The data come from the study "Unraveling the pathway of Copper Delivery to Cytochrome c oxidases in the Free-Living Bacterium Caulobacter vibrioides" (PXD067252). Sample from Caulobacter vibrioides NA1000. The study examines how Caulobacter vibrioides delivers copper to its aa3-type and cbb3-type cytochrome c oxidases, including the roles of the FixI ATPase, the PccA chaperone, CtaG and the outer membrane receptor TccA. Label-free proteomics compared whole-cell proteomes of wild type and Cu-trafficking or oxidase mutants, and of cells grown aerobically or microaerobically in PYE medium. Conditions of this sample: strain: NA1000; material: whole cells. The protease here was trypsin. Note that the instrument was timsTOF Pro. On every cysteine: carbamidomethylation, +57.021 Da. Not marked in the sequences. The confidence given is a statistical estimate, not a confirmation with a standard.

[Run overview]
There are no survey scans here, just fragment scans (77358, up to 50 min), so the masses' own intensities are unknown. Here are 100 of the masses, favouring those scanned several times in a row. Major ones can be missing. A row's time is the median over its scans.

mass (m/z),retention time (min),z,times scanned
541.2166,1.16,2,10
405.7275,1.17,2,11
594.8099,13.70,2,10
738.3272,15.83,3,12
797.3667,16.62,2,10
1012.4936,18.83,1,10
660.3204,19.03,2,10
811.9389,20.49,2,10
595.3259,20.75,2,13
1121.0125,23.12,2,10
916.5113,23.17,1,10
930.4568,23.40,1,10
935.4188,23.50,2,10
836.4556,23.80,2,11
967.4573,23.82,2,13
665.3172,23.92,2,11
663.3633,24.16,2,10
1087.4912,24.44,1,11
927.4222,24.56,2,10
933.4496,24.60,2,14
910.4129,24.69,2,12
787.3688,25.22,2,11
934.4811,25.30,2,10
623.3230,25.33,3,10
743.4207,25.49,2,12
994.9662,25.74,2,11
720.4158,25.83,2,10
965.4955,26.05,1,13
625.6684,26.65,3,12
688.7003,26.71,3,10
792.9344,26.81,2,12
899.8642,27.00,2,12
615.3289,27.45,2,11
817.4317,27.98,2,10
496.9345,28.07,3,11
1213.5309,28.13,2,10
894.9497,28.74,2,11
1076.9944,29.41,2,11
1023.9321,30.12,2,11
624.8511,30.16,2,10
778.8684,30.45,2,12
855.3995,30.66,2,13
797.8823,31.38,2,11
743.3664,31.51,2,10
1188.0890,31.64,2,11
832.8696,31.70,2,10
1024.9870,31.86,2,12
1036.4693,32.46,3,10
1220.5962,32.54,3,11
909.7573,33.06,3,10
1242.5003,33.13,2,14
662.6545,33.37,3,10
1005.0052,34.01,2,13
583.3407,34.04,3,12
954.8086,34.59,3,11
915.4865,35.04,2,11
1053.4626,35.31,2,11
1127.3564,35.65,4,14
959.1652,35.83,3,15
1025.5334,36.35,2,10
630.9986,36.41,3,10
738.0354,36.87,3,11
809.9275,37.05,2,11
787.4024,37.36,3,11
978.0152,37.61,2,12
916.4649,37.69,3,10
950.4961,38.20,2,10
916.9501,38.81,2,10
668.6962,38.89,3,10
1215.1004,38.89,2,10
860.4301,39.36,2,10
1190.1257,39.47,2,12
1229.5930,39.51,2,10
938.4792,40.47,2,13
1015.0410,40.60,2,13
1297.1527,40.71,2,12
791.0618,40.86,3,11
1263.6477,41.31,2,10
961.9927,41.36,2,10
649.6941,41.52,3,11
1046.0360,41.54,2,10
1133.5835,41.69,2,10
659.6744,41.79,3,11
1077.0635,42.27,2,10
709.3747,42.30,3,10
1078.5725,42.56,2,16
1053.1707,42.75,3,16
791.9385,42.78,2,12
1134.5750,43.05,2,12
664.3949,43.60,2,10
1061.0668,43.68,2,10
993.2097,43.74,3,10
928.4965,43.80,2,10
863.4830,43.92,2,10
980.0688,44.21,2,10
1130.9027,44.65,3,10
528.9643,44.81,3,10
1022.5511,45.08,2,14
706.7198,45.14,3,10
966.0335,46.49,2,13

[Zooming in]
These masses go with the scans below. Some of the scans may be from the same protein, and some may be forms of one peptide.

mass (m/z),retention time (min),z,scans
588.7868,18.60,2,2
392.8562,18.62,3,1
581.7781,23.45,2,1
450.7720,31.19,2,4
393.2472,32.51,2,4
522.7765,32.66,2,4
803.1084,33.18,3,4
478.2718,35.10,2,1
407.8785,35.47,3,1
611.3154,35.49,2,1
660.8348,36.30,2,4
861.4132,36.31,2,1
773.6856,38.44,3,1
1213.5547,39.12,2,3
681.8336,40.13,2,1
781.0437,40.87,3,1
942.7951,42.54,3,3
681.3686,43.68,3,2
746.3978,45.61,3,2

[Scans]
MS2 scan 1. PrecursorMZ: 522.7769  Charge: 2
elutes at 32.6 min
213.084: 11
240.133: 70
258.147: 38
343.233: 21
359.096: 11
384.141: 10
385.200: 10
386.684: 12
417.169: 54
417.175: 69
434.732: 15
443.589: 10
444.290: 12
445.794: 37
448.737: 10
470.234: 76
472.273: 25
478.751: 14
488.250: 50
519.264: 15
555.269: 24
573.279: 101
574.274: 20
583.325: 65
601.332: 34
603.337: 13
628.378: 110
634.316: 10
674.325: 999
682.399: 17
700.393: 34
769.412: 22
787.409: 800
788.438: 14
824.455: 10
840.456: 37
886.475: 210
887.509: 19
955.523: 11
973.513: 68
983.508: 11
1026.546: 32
Candidate: ASVITRPDW [secure]
Protein: TonB1 protein (tonB1, A0A0H3C912)
Annotation:
417.175 y3
573.279 y4
674.325 y5
787.409 y6
886.475 y7
973.513 y8
258.147 b3
472.273 b5
628.378 b6
840.456 b8
555.269 y4-H2O
769.412 y6-H2O
385.200 y6-H2O^2
434.732 y7-H2O^2
478.751 y8-NH3^2
240.133 b3-H2O
213.084 int(PD)
470.234 int(TRPD)

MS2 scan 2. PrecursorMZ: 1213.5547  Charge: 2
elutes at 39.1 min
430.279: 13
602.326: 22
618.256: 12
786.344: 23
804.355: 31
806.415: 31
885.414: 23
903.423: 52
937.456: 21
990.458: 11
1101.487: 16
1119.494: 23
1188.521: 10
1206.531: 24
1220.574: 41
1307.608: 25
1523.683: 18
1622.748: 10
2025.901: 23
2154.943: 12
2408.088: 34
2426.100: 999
Candidate: GTLEGCSVVSESPADMGFGDAAIR [secure]
Protein: TonB1 protein (tonB1, A0A0H3C912)
Annotation:
430.279 y4
602.326 y6
806.415 y8
937.456 y9
1220.574 y12
1307.608 y13
1523.683 y15
1622.748 y16
2025.901 y20
2154.943 y21
618.256 b6
804.355 b8
903.423 b9
990.458 b10
1119.494 b11
1206.531 b12
786.344 b8-H2O
885.414 b9-H2O
1101.487 b11-H2O
1188.521 b12-H2O
2426.100 p

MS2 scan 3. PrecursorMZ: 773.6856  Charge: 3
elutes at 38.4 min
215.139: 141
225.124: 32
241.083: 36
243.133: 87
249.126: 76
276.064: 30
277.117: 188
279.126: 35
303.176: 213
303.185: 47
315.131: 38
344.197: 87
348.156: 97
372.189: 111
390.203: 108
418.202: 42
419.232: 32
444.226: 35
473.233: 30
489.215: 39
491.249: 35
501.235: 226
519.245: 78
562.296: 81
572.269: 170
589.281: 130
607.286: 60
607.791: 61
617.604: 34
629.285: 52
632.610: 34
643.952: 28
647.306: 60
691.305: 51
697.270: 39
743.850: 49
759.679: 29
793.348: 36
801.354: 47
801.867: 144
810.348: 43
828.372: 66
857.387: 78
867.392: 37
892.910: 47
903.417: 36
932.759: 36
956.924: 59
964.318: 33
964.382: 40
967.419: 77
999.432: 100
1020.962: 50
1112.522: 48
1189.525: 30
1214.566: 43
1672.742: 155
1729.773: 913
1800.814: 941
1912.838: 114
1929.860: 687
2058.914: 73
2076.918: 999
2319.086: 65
Candidate: ELFEAGADCLTLGNHSWDQR [secure]
Protein: Metallophosphatase domain protein (CCNA_03353, A0A0H3CEN8)
Annotation:
303.176 y2
418.202 y3
691.305 y5
828.372 y6
999.432 y8
1112.522 y9
607.286 y10^2
743.850 y12^2
801.354 y13^2
1672.742 y14
1729.773 y15
1800.814 y16
1929.860 y17
643.952 y17^3
2076.918 y18
243.133 b2
390.203 b3
519.245 b4
647.306 b6
1912.838 y17-NH3
956.924 y17-NH3^2
2058.914 y18-H2O
225.124 b2-H2O
372.189 b3-H2O
501.235 b4-H2O
572.269 b5-H2O
629.285 b6-H2O
1189.525 b11-H2O
215.139 a2
491.249 a4
276.064 int(DC)
277.117 int(FE)
315.131 int(AGAD)
348.156 int(FEA)
607.791 y10^2 13C

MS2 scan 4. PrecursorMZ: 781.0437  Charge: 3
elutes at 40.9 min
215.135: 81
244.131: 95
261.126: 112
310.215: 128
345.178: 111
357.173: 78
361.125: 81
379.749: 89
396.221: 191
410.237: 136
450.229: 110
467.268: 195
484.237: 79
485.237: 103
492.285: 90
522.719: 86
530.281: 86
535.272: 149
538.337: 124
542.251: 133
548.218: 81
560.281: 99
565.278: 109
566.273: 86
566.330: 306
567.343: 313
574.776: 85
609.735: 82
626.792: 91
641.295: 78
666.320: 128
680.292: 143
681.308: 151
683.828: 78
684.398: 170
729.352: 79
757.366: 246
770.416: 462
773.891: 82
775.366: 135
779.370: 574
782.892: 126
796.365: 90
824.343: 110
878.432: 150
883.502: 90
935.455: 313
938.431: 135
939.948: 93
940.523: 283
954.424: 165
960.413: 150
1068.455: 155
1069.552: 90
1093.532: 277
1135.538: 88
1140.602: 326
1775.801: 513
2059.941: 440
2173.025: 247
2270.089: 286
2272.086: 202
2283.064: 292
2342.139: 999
Candidate: APLGQVADAVIVDMHCEATSEK [probable]
Protein: Metallophosphatase domain protein (CCNA_03353, A0A0H3CEN8)
Annotation:
535.272 y5
824.343 y7
1775.801 y16
2059.941 y19
2173.025 y20
2270.089 y21
1135.538 y21^2
757.366 y21^3
467.268 b5
566.330 b6
345.178 y3-H2O
450.229 b5-NH3
538.337 a6
775.366 p-NH3^3
396.221 int(PLGQ)

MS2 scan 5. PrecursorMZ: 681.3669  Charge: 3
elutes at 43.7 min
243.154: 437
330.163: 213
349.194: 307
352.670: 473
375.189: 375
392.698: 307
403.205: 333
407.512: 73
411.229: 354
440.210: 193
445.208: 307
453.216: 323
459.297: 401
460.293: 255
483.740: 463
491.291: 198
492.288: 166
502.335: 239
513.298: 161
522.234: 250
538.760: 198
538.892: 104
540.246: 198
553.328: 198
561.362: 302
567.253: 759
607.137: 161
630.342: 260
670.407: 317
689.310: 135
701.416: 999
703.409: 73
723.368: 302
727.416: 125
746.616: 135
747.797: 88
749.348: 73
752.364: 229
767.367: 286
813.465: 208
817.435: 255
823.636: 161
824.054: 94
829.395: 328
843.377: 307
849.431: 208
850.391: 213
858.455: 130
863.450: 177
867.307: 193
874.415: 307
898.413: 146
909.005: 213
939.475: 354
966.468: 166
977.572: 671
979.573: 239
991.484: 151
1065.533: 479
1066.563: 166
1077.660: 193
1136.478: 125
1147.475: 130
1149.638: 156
Candidate: SHDLNLSQAVYLEIIQAK [probable]
Protein: Octaprenyl diphosphate synthase (CCNA_02198, A0A0H3C986)
Annotation:
459.297 y4
701.416 y6
977.572 y8
453.216 b4
567.253 b5
767.367 b7
966.468 b9
483.740 b9^2
1065.533 b10
749.348 b7-H2O
375.189 b7-H2O^2
939.475 b17-H2O^2

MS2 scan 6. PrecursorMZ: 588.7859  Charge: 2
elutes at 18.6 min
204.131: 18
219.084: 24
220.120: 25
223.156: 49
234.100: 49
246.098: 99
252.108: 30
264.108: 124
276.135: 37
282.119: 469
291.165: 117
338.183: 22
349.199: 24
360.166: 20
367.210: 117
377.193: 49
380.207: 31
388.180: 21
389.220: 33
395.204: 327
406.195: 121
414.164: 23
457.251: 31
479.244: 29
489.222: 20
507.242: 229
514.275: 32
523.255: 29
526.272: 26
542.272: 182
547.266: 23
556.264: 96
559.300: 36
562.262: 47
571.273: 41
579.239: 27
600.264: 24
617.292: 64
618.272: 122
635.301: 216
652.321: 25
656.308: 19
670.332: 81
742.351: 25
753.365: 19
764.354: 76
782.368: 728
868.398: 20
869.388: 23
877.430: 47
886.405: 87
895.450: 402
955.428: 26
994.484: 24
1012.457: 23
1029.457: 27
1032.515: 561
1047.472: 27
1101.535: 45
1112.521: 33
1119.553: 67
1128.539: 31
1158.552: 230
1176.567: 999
Candidate: GSHLFQTDSGK [secure]
Protein: Metallophosphatase domain protein (CCNA_03353, A0A0H3CEN8)
Annotation:
204.131 y2
291.165 y3
406.195 y4
507.242 y5
635.301 y6
782.368 y7
895.450 y8
1032.515 y9
1119.553 y10
282.119 b3
395.204 b4
542.272 b5
670.332 b6
886.405 b8
388.180 y4-H2O
489.222 y5-H2O
617.292 y6-H2O
618.272 y6-NH3
764.354 y7-H2O
877.430 y8-H2O
1101.535 y10-H2O
264.108 b3-H2O
377.193 b4-H2O
652.321 b6-H2O
753.365 b7-H2O
868.398 b8-H2O
869.388 b8-NH3
955.428 b9-H2O
1012.457 b10-H2O
367.210 a4
514.275 a5
1176.567 p
276.135 int(FQ)
338.183 int(SHL)
389.220 int(LFQ)

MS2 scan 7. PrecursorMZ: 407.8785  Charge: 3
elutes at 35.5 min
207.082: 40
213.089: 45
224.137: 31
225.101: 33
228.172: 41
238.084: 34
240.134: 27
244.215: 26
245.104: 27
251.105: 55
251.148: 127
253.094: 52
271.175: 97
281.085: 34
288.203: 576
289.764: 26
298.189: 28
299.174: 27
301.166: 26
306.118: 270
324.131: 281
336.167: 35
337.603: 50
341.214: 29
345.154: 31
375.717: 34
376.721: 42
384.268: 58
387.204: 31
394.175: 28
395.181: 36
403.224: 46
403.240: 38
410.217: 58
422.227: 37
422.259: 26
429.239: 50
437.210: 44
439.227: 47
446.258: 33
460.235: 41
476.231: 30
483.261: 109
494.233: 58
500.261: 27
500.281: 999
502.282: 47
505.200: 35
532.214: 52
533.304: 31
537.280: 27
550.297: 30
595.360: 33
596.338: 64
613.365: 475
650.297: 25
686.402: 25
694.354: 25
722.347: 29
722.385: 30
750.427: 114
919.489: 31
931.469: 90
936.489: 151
Candidate: DGLADHLPDLR [secure]
Protein: Metallophosphatase domain protein (CCNA_03353, A0A0H3CEN8)
Annotation:
288.203 y2
403.224 y3
500.281 y4
613.365 y5
750.427 y6
375.717 y6^2
936.489 y8
722.347 b7
271.175 y2-NH3
483.261 y4-NH3
595.360 y5-H2O
596.338 y5-NH3
460.235 y8-NH3^2
694.354 a7
213.089 int(PD)
251.148 int(HL)
253.094 int(DH)
324.131 int(ADH)

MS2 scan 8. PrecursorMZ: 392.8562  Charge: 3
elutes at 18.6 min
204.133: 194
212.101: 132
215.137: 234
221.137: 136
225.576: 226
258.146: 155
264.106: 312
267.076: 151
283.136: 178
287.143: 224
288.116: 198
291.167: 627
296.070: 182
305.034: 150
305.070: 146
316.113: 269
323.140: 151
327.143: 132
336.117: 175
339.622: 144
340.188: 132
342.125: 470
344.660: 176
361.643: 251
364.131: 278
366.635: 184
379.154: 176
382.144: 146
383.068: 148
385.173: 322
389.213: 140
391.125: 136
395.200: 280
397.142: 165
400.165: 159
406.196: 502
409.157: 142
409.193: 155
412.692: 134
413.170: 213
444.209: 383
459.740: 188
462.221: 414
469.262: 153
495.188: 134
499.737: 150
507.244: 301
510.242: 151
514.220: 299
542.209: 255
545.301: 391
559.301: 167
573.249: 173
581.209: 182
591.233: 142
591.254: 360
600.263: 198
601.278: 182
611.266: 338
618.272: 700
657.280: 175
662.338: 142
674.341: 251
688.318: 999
The same neutral mass as scan 6, in a different charge state and at about the same time. Recurring here: that scan's b4, y2, y3, y4 and y5.
Candidate: GSHLFQTDSGK [probable]
Protein: Metallophosphatase domain protein (CCNA_03353, A0A0H3CEN8)
Annotation:
204.133 y2
291.167 y3
406.196 y4
507.244 y5
395.200 b4
618.272 y6-NH3
264.106 b3-H2O

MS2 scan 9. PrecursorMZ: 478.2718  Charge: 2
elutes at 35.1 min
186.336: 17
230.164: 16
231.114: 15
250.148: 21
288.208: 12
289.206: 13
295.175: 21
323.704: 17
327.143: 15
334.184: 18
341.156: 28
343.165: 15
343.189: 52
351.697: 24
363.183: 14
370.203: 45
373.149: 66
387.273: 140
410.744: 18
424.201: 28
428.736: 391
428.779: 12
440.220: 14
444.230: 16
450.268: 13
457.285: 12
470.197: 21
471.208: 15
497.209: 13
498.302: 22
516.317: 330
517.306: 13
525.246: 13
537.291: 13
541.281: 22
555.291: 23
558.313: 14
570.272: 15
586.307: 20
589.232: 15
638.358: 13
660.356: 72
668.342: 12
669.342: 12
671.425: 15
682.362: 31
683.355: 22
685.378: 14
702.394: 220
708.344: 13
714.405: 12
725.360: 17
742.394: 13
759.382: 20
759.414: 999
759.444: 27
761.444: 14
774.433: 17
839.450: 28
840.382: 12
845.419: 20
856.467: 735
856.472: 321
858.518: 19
Candidate: VPGWEVIR [secure]
Protein: Cell wall hydrolase family protein (CCNA_02965, A0A0H3CB37)
Annotation:
288.208 y2
387.273 y3
516.317 y4
702.394 y5
351.697 y5^2
759.414 y6
856.467 y7
428.736 y7^2
668.342 b6
498.302 y4-H2O
250.148 y4-NH3^2
685.378 y5-NH3
343.189 y5-NH3^2
742.394 y6-NH3
839.450 y7-NH3
373.149 int(GWE)

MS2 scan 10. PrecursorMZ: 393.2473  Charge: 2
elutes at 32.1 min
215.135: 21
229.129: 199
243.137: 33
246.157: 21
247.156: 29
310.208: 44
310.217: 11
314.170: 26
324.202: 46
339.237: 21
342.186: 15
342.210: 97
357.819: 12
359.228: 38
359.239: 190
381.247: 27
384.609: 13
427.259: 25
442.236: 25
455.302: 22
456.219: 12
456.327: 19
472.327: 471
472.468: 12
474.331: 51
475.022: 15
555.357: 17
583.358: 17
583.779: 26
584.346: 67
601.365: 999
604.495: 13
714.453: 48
Candidate: ALEILAR [probable]
Protein: Octaprenyl diphosphate synthase (CCNA_02198, A0A0H3C986)
Annotation:
246.157 y2
359.239 y3
472.327 y4
601.365 y5
714.453 y6
314.170 b3
427.259 b4
229.129 y2-NH3
342.210 y3-NH3
455.302 y4-NH3
583.358 y5-H2O
584.346 y5-NH3

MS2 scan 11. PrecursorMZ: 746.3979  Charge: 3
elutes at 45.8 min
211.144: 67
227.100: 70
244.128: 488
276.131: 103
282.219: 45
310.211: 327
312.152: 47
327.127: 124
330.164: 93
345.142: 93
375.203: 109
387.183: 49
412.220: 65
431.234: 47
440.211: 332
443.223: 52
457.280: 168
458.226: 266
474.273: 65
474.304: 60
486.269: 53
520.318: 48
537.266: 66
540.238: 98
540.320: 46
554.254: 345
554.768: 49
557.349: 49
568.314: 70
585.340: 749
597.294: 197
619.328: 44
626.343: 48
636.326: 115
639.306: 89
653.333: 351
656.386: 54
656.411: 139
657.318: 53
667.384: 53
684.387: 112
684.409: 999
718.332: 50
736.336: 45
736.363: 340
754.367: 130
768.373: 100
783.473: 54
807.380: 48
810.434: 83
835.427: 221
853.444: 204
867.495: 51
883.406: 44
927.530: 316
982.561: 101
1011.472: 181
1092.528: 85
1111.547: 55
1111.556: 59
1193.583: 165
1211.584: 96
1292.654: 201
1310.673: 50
Candidate: TLDGAPVDGGQVTVPLVFQVPQ [probable]
Protein: TonB1 protein (tonB1, A0A0H3C912)
Annotation:
244.128 y2
927.530 y8
330.164 b3
387.183 b4
458.226 b5
883.406 b10
1011.472 b11
1211.584 b13
1310.673 b14
227.100 y2-NH3
312.152 b3-H2O
440.211 b5-H2O
537.266 b6-H2O
636.326 b7-H2O
1092.528 b12-H2O
1193.583 b13-H2O
1292.654 b14-H2O
310.211 int(VPL)
375.203 int(VFQ)
457.280 int(PLVF)
474.273 int(VFQV)
554.254 int(PVDGGQ)
585.340 int(PLVFQ)
684.409 int(PLVFQV)

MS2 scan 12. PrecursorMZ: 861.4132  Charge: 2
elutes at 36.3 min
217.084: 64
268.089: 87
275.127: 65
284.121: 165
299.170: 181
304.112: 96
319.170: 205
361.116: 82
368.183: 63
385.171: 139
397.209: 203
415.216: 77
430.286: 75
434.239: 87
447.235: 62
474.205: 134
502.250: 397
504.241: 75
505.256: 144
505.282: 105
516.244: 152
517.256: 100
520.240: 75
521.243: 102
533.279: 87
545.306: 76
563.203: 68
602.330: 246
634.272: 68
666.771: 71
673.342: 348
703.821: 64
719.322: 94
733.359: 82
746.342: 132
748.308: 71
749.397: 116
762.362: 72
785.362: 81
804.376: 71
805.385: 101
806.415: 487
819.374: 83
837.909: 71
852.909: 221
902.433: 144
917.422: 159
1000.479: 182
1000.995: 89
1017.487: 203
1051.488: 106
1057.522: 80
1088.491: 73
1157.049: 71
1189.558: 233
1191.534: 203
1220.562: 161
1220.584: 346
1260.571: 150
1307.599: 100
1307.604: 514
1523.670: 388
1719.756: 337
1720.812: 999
Against scan 2, the neutral mass is about 704.28 Da lighter. Shared peaks include scan 2's y6, y8, y12, y13 and y15. Moved by the same mass: scan 2's b11 to 415.216 (b4 here), b12 to 502.250 (b5 here).
Candidate: VVSESPADMGFGDAAIR [secure]
Protein: TonB1 protein (tonB1, A0A0H3C912)
Annotation:
545.306 y5
602.330 y6
749.397 y7
806.415 y8
1220.562 y12
1307.604 y13
1523.670 y15
415.216 b4
502.250 b5
785.362 b8
397.209 b4-H2O
852.909 p-NH3^2
304.112 int(SES)
385.171 int(ESPA)

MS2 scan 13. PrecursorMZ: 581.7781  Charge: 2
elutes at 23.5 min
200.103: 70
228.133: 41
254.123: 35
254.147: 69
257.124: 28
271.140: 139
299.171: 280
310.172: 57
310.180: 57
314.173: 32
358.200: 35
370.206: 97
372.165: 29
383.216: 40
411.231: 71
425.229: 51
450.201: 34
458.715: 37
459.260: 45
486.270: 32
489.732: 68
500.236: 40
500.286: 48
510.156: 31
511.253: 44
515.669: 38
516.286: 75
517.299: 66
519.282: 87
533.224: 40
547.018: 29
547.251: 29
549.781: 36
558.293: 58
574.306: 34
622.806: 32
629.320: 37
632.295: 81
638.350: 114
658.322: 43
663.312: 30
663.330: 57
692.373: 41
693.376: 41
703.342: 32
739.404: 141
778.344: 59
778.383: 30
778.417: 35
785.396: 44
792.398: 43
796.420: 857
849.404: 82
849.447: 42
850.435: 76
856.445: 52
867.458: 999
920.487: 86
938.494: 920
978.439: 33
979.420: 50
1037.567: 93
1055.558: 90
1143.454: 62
Candidate: LAEADM(ox)AGVNR [probable]
Protein: Octaprenyl diphosphate synthase (CCNA_02198, A0A0H3C986)
Annotation:
516.286 y5
663.330 y6
778.344 y7
849.404 y8
978.439 y9
314.173 b3
500.236 b5
785.396 y8-CH4SO
549.781 p-CH4SO^2

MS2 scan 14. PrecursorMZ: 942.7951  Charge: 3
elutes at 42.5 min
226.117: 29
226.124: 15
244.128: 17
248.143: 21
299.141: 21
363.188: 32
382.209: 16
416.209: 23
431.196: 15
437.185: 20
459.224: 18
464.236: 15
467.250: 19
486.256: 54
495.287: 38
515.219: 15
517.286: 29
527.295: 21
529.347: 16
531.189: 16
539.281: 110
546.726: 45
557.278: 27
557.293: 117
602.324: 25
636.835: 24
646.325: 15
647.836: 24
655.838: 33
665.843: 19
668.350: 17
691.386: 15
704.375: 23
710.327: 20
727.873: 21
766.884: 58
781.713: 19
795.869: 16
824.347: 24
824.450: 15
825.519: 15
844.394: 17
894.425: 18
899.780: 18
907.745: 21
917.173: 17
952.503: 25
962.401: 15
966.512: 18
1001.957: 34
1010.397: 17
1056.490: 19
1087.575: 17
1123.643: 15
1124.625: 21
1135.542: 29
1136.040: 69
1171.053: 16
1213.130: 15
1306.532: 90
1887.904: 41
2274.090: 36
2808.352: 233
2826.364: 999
Relative to scan 4, this peptide measures about 485.25 Da heavier. Recurring here: scan 4's y7 and y21^2. Shifted by that mass: scan 4's b5 to 952.503 (b9 here).
Candidate: ELDKAPLGQVADAVIVDMHCEATSEK [probable]
Protein: Metallophosphatase domain protein (CCNA_03353, A0A0H3CEN8)
Annotation:
363.188 y3
464.236 y4
824.347 y7
546.726 y9^2
1306.532 y11
1001.957 y18^2
1135.542 y21^2
1171.053 y22^2
899.780 y25^3
486.256 b4
557.293 b5
824.450 b8
952.503 b9
704.375 b14^2
539.281 b5-H2O
517.286 b10-H2O^2
646.325 b13-NH3^2
2274.090 b21-H2O
2826.364 p
459.224 int(IVDM)
1136.040 y21^2 13C

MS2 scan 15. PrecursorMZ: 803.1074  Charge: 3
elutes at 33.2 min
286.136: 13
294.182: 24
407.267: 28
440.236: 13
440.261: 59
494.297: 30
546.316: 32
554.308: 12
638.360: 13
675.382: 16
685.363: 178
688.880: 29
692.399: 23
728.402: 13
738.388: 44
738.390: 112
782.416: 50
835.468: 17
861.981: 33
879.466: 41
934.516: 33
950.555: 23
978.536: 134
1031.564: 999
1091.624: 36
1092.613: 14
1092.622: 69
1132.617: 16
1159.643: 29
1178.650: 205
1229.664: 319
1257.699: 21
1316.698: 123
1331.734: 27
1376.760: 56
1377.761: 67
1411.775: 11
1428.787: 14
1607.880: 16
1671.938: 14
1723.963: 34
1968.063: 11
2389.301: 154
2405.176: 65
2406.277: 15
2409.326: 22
Candidate: RVEQTAPPVISPTPPVPSNPPAR [secure]
Protein: TonB1 protein (tonB1, A0A0H3C912)
Annotation:
440.261 y4
554.308 y5
738.390 y7
934.516 y9
1031.564 y10
1132.617 y11
1229.664 y12
1316.698 y13
861.981 y17^2
685.363 b6
782.416 b7
879.466 b8
440.236 b8^2
978.536 b9
1091.624 b10
546.316 b10^2
1178.650 b11
638.360 b12^2
1376.760 b13
688.880 b13^2
835.468 b16^2
1968.063 b19
1411.775 y14-H2O
1607.880 y16-H2O
1257.699 b12-H2O
728.402 b14-H2O^2
294.182 int(PPV)
407.267 int(PPVI)
494.297 int(PPVIS)
1377.761 b13 13C

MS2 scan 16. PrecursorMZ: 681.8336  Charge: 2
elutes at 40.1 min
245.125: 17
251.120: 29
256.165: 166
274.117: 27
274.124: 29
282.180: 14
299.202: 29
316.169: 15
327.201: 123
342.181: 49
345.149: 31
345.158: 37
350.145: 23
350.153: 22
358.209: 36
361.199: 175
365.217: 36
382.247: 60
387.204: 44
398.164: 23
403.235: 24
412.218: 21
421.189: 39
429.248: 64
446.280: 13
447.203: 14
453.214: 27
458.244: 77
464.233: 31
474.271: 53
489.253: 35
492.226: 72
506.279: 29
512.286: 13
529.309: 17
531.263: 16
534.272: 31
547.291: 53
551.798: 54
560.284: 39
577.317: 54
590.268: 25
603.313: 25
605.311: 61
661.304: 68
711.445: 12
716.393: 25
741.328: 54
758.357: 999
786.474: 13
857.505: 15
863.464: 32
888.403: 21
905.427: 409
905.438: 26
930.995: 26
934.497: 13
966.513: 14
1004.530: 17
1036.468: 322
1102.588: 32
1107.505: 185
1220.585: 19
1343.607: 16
Candidate: AALAMFPANDWR [secure]
Protein: Octaprenyl diphosphate synthase (CCNA_02198, A0A0H3C986)
Annotation:
361.199 y2
590.268 y4
661.304 y5
758.357 y6
905.427 y7
453.214 y7^2
1036.468 y8
1107.505 y9
1220.585 y10
256.165 b3
327.201 b4
458.244 b5
605.311 b6
741.328 y6-NH3
888.403 y7-NH3
577.317 a6
316.169 int(LAM)
350.153 int(AMF)
387.204 int(ALAM)
398.164 int(PAND)
447.203 int(AMFP)

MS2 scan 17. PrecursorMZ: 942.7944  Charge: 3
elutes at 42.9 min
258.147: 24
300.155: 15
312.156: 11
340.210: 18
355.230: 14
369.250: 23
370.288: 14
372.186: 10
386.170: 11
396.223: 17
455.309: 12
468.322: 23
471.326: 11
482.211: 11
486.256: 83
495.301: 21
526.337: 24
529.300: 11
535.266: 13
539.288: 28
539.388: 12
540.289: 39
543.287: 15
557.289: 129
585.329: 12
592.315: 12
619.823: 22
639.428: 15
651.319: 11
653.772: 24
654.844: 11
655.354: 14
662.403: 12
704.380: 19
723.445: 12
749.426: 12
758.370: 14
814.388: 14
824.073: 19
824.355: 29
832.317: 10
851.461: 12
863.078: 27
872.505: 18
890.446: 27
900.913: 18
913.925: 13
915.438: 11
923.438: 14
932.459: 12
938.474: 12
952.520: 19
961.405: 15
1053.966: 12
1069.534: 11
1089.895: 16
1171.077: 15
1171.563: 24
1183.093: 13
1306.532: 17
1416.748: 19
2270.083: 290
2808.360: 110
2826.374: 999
Same precursor as scan 14 and at about the same time. Recurring here: that scan's b4, b5, b9, b14^2, y7, y11 and y22^2.
Candidate: ELDKAPLGQVADAVIVDMHCEATSEK [probable]
Protein: Metallophosphatase domain protein (CCNA_03353, A0A0H3CEN8)
Annotation:
535.266 y5
824.355 y7
961.405 y8
1306.532 y11
653.772 y11^2
2270.083 y21
1171.077 y22^2
486.256 b4
557.289 b5
952.520 b9
654.844 b13^2
704.380 b14^2
258.147 y2-H2O
539.288 b5-H2O
749.426 b7-H2O
529.300 a5
2826.374 p
396.223 int(PLGQ)

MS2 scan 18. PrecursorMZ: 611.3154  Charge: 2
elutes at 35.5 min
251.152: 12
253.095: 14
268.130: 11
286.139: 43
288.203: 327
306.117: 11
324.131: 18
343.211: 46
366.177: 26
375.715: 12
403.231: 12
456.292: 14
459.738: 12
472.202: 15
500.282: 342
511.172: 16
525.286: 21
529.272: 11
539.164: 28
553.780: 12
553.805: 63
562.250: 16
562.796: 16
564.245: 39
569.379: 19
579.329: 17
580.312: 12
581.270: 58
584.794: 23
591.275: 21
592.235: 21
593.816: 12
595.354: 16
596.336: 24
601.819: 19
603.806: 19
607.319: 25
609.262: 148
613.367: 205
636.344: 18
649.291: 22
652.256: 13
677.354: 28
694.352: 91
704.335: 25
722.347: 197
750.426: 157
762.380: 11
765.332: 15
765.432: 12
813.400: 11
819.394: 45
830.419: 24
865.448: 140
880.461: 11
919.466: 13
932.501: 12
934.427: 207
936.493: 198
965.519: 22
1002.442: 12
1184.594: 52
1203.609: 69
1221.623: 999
The same neutral mass as scan 7, in a different charge state and at about the same time. The peaks in common include that scan's b7, y2, y3, y4, y5, y6, y6^2 and y8.
Candidate: DGLADHLPDLR [secure]
Protein: Metallophosphatase domain protein (CCNA_03353, A0A0H3CEN8)
Annotation:
288.203 y2
403.231 y3
500.282 y4
613.367 y5
750.426 y6
375.715 y6^2
865.448 y7
936.493 y8
525.286 y9^2
553.805 y10^2
286.139 b3
472.202 b5
609.262 b6
722.347 b7
819.394 b8
934.427 b9
595.354 y5-H2O
596.336 y5-NH3
919.466 y8-NH3
459.738 y8-H2O^2
268.130 b3-H2O
704.335 b7-H2O
581.270 a6
694.352 a7
1221.623 p
251.152 int(HL)
253.095 int(DH)
324.131 int(ADH)
366.177 int(DHL)

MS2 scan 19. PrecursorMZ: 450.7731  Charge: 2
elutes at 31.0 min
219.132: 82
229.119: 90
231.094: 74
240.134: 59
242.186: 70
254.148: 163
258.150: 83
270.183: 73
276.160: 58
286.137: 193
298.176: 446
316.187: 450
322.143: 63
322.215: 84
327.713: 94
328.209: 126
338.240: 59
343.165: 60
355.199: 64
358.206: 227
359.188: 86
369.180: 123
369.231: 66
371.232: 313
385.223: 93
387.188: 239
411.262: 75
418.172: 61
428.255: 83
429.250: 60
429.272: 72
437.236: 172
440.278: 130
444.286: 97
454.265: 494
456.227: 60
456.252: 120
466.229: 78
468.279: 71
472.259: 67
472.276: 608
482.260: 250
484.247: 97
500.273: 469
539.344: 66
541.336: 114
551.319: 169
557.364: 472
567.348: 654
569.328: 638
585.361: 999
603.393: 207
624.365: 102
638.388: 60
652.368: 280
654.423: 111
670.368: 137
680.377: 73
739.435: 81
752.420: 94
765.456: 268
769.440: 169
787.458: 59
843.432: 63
Candidate: LKETIPTV [secure]
Protein: Metallophosphatase domain protein (CCNA_03353, A0A0H3CEN8)
Annotation:
219.132 y2
316.187 y3
429.272 y4
787.458 y7
242.186 b2
371.232 b3
472.276 b4
585.361 b5
298.176 y3-H2O
411.262 y4-H2O
769.440 y7-H2O
385.223 y7-H2O^2
454.265 b4-H2O
567.348 b5-H2O
765.456 b7-H2O
444.286 a4
557.364 a5

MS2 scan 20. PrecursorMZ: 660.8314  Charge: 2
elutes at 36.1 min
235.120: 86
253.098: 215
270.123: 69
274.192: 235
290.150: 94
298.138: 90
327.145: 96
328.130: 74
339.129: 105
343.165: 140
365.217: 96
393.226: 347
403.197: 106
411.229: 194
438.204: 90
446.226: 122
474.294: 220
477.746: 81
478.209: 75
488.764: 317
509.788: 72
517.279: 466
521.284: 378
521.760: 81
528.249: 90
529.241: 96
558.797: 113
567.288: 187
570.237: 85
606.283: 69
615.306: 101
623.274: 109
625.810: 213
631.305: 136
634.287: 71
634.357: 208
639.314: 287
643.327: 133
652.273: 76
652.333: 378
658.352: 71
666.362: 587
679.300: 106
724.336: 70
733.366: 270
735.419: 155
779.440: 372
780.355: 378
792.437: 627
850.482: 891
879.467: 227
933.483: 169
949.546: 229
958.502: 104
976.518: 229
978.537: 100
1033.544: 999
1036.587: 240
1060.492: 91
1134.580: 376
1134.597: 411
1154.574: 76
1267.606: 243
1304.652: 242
Candidate: WTGPSGTLQAFR [probable]
Protein: Cell wall hydrolase family protein (CCNA_02965, A0A0H3CB37)
Annotation:
393.226 y3
521.284 y4
634.357 y5
735.419 y6
792.437 y7
879.467 y8
976.518 y9
488.764 y9^2
1033.544 y10
517.279 y10^2
1134.597 y11
529.241 b5
958.502 y9-H2O
558.797 y11-H2O^2
270.123 b2-H2O
327.145 b3-H2O
652.333 p-NH3^2

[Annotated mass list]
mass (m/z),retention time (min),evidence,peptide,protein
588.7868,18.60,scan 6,GSHLFQTDSGK,Metallophosphatase domain protein (A0A0H3CEN8)
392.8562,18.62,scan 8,GSHLFQTDSGK,Metallophosphatase domain protein (A0A0H3CEN8)
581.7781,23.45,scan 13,LAEADM(ox)AGVNR,Octaprenyl diphosphate synthase (A0A0H3C986)
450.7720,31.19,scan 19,LKETIPTV,Metallophosphatase domain protein (A0A0H3CEN8)
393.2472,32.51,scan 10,ALEILAR,Octaprenyl diphosphate synthase (A0A0H3C986)
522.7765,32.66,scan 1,ASVITRPDW,tonB1
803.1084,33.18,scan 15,RVEQTAPPVISPTPPVPSNPPAR,tonB1
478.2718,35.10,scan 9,VPGWEVIR,Cell wall hydrolase family protein (A0A0H3CB37)
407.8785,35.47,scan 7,DGLADHLPDLR,Metallophosphatase domain protein (A0A0H3CEN8)
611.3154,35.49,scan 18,DGLADHLPDLR,Metallophosphatase domain protein (A0A0H3CEN8)
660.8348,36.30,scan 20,WTGPSGTLQAFR,Cell wall hydrolase family protein (A0A0H3CB37)
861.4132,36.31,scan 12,VVSESPADMGFGDAAIR,tonB1
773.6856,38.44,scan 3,ELFEAGADCLTLGNHSWDQR,Metallophosphatase domain protein (A0A0H3CEN8)
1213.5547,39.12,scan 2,GTLEGCSVVSESPADMGFGDAAIR,tonB1
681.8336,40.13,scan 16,AALAMFPANDWR,Octaprenyl diphosphate synthase (A0A0H3C986)
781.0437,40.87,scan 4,APLGQVADAVIVDMHCEATSEK,Metallophosphatase domain protein (A0A0H3CEN8)
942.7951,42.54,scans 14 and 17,ELDKAPLGQVADAVIVDMHCEATSEK,Metallophosphatase domain protein (A0A0H3CEN8)
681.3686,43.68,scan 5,SHDLNLSQAVYLEIIQAK,Octaprenyl diphosphate synthase (A0A0H3C986)
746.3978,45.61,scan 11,TLDGAPVDGGQVTVPLVFQVPQ,tonB1

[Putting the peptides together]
- Scans 1, 2, 11, 12 and 15: 5 peptides of TonB1 protein (tonB1, A0A0H3C912). These scans cover residues 121-152, 188-211 and 222-243 of its 243 residues.
- Scans 3, 4, 6, 7, 8, 14, 17, 18 and 19: 6 peptides of Metallophosphatase domain protein (CCNA_03353, A0A0H3CEN8). These scans cover residues 20-30, 58-77, 105-115, 141-166 and 270-277 of its 277 residues.
- Scans 5, 10, 13 and 16: 4 peptides of Octaprenyl diphosphate synthase (CCNA_02198, A0A0H3C986). These scans cover residues 21-31, 143-149, 165-182 and 310-321 of its 336 residues.
- Scans 9 and 20: 2 peptides of Cell wall hydrolase family protein (CCNA_02965, A0A0H3CB37). These scans cover residues 84-91 and 265-276 of its 413 residues.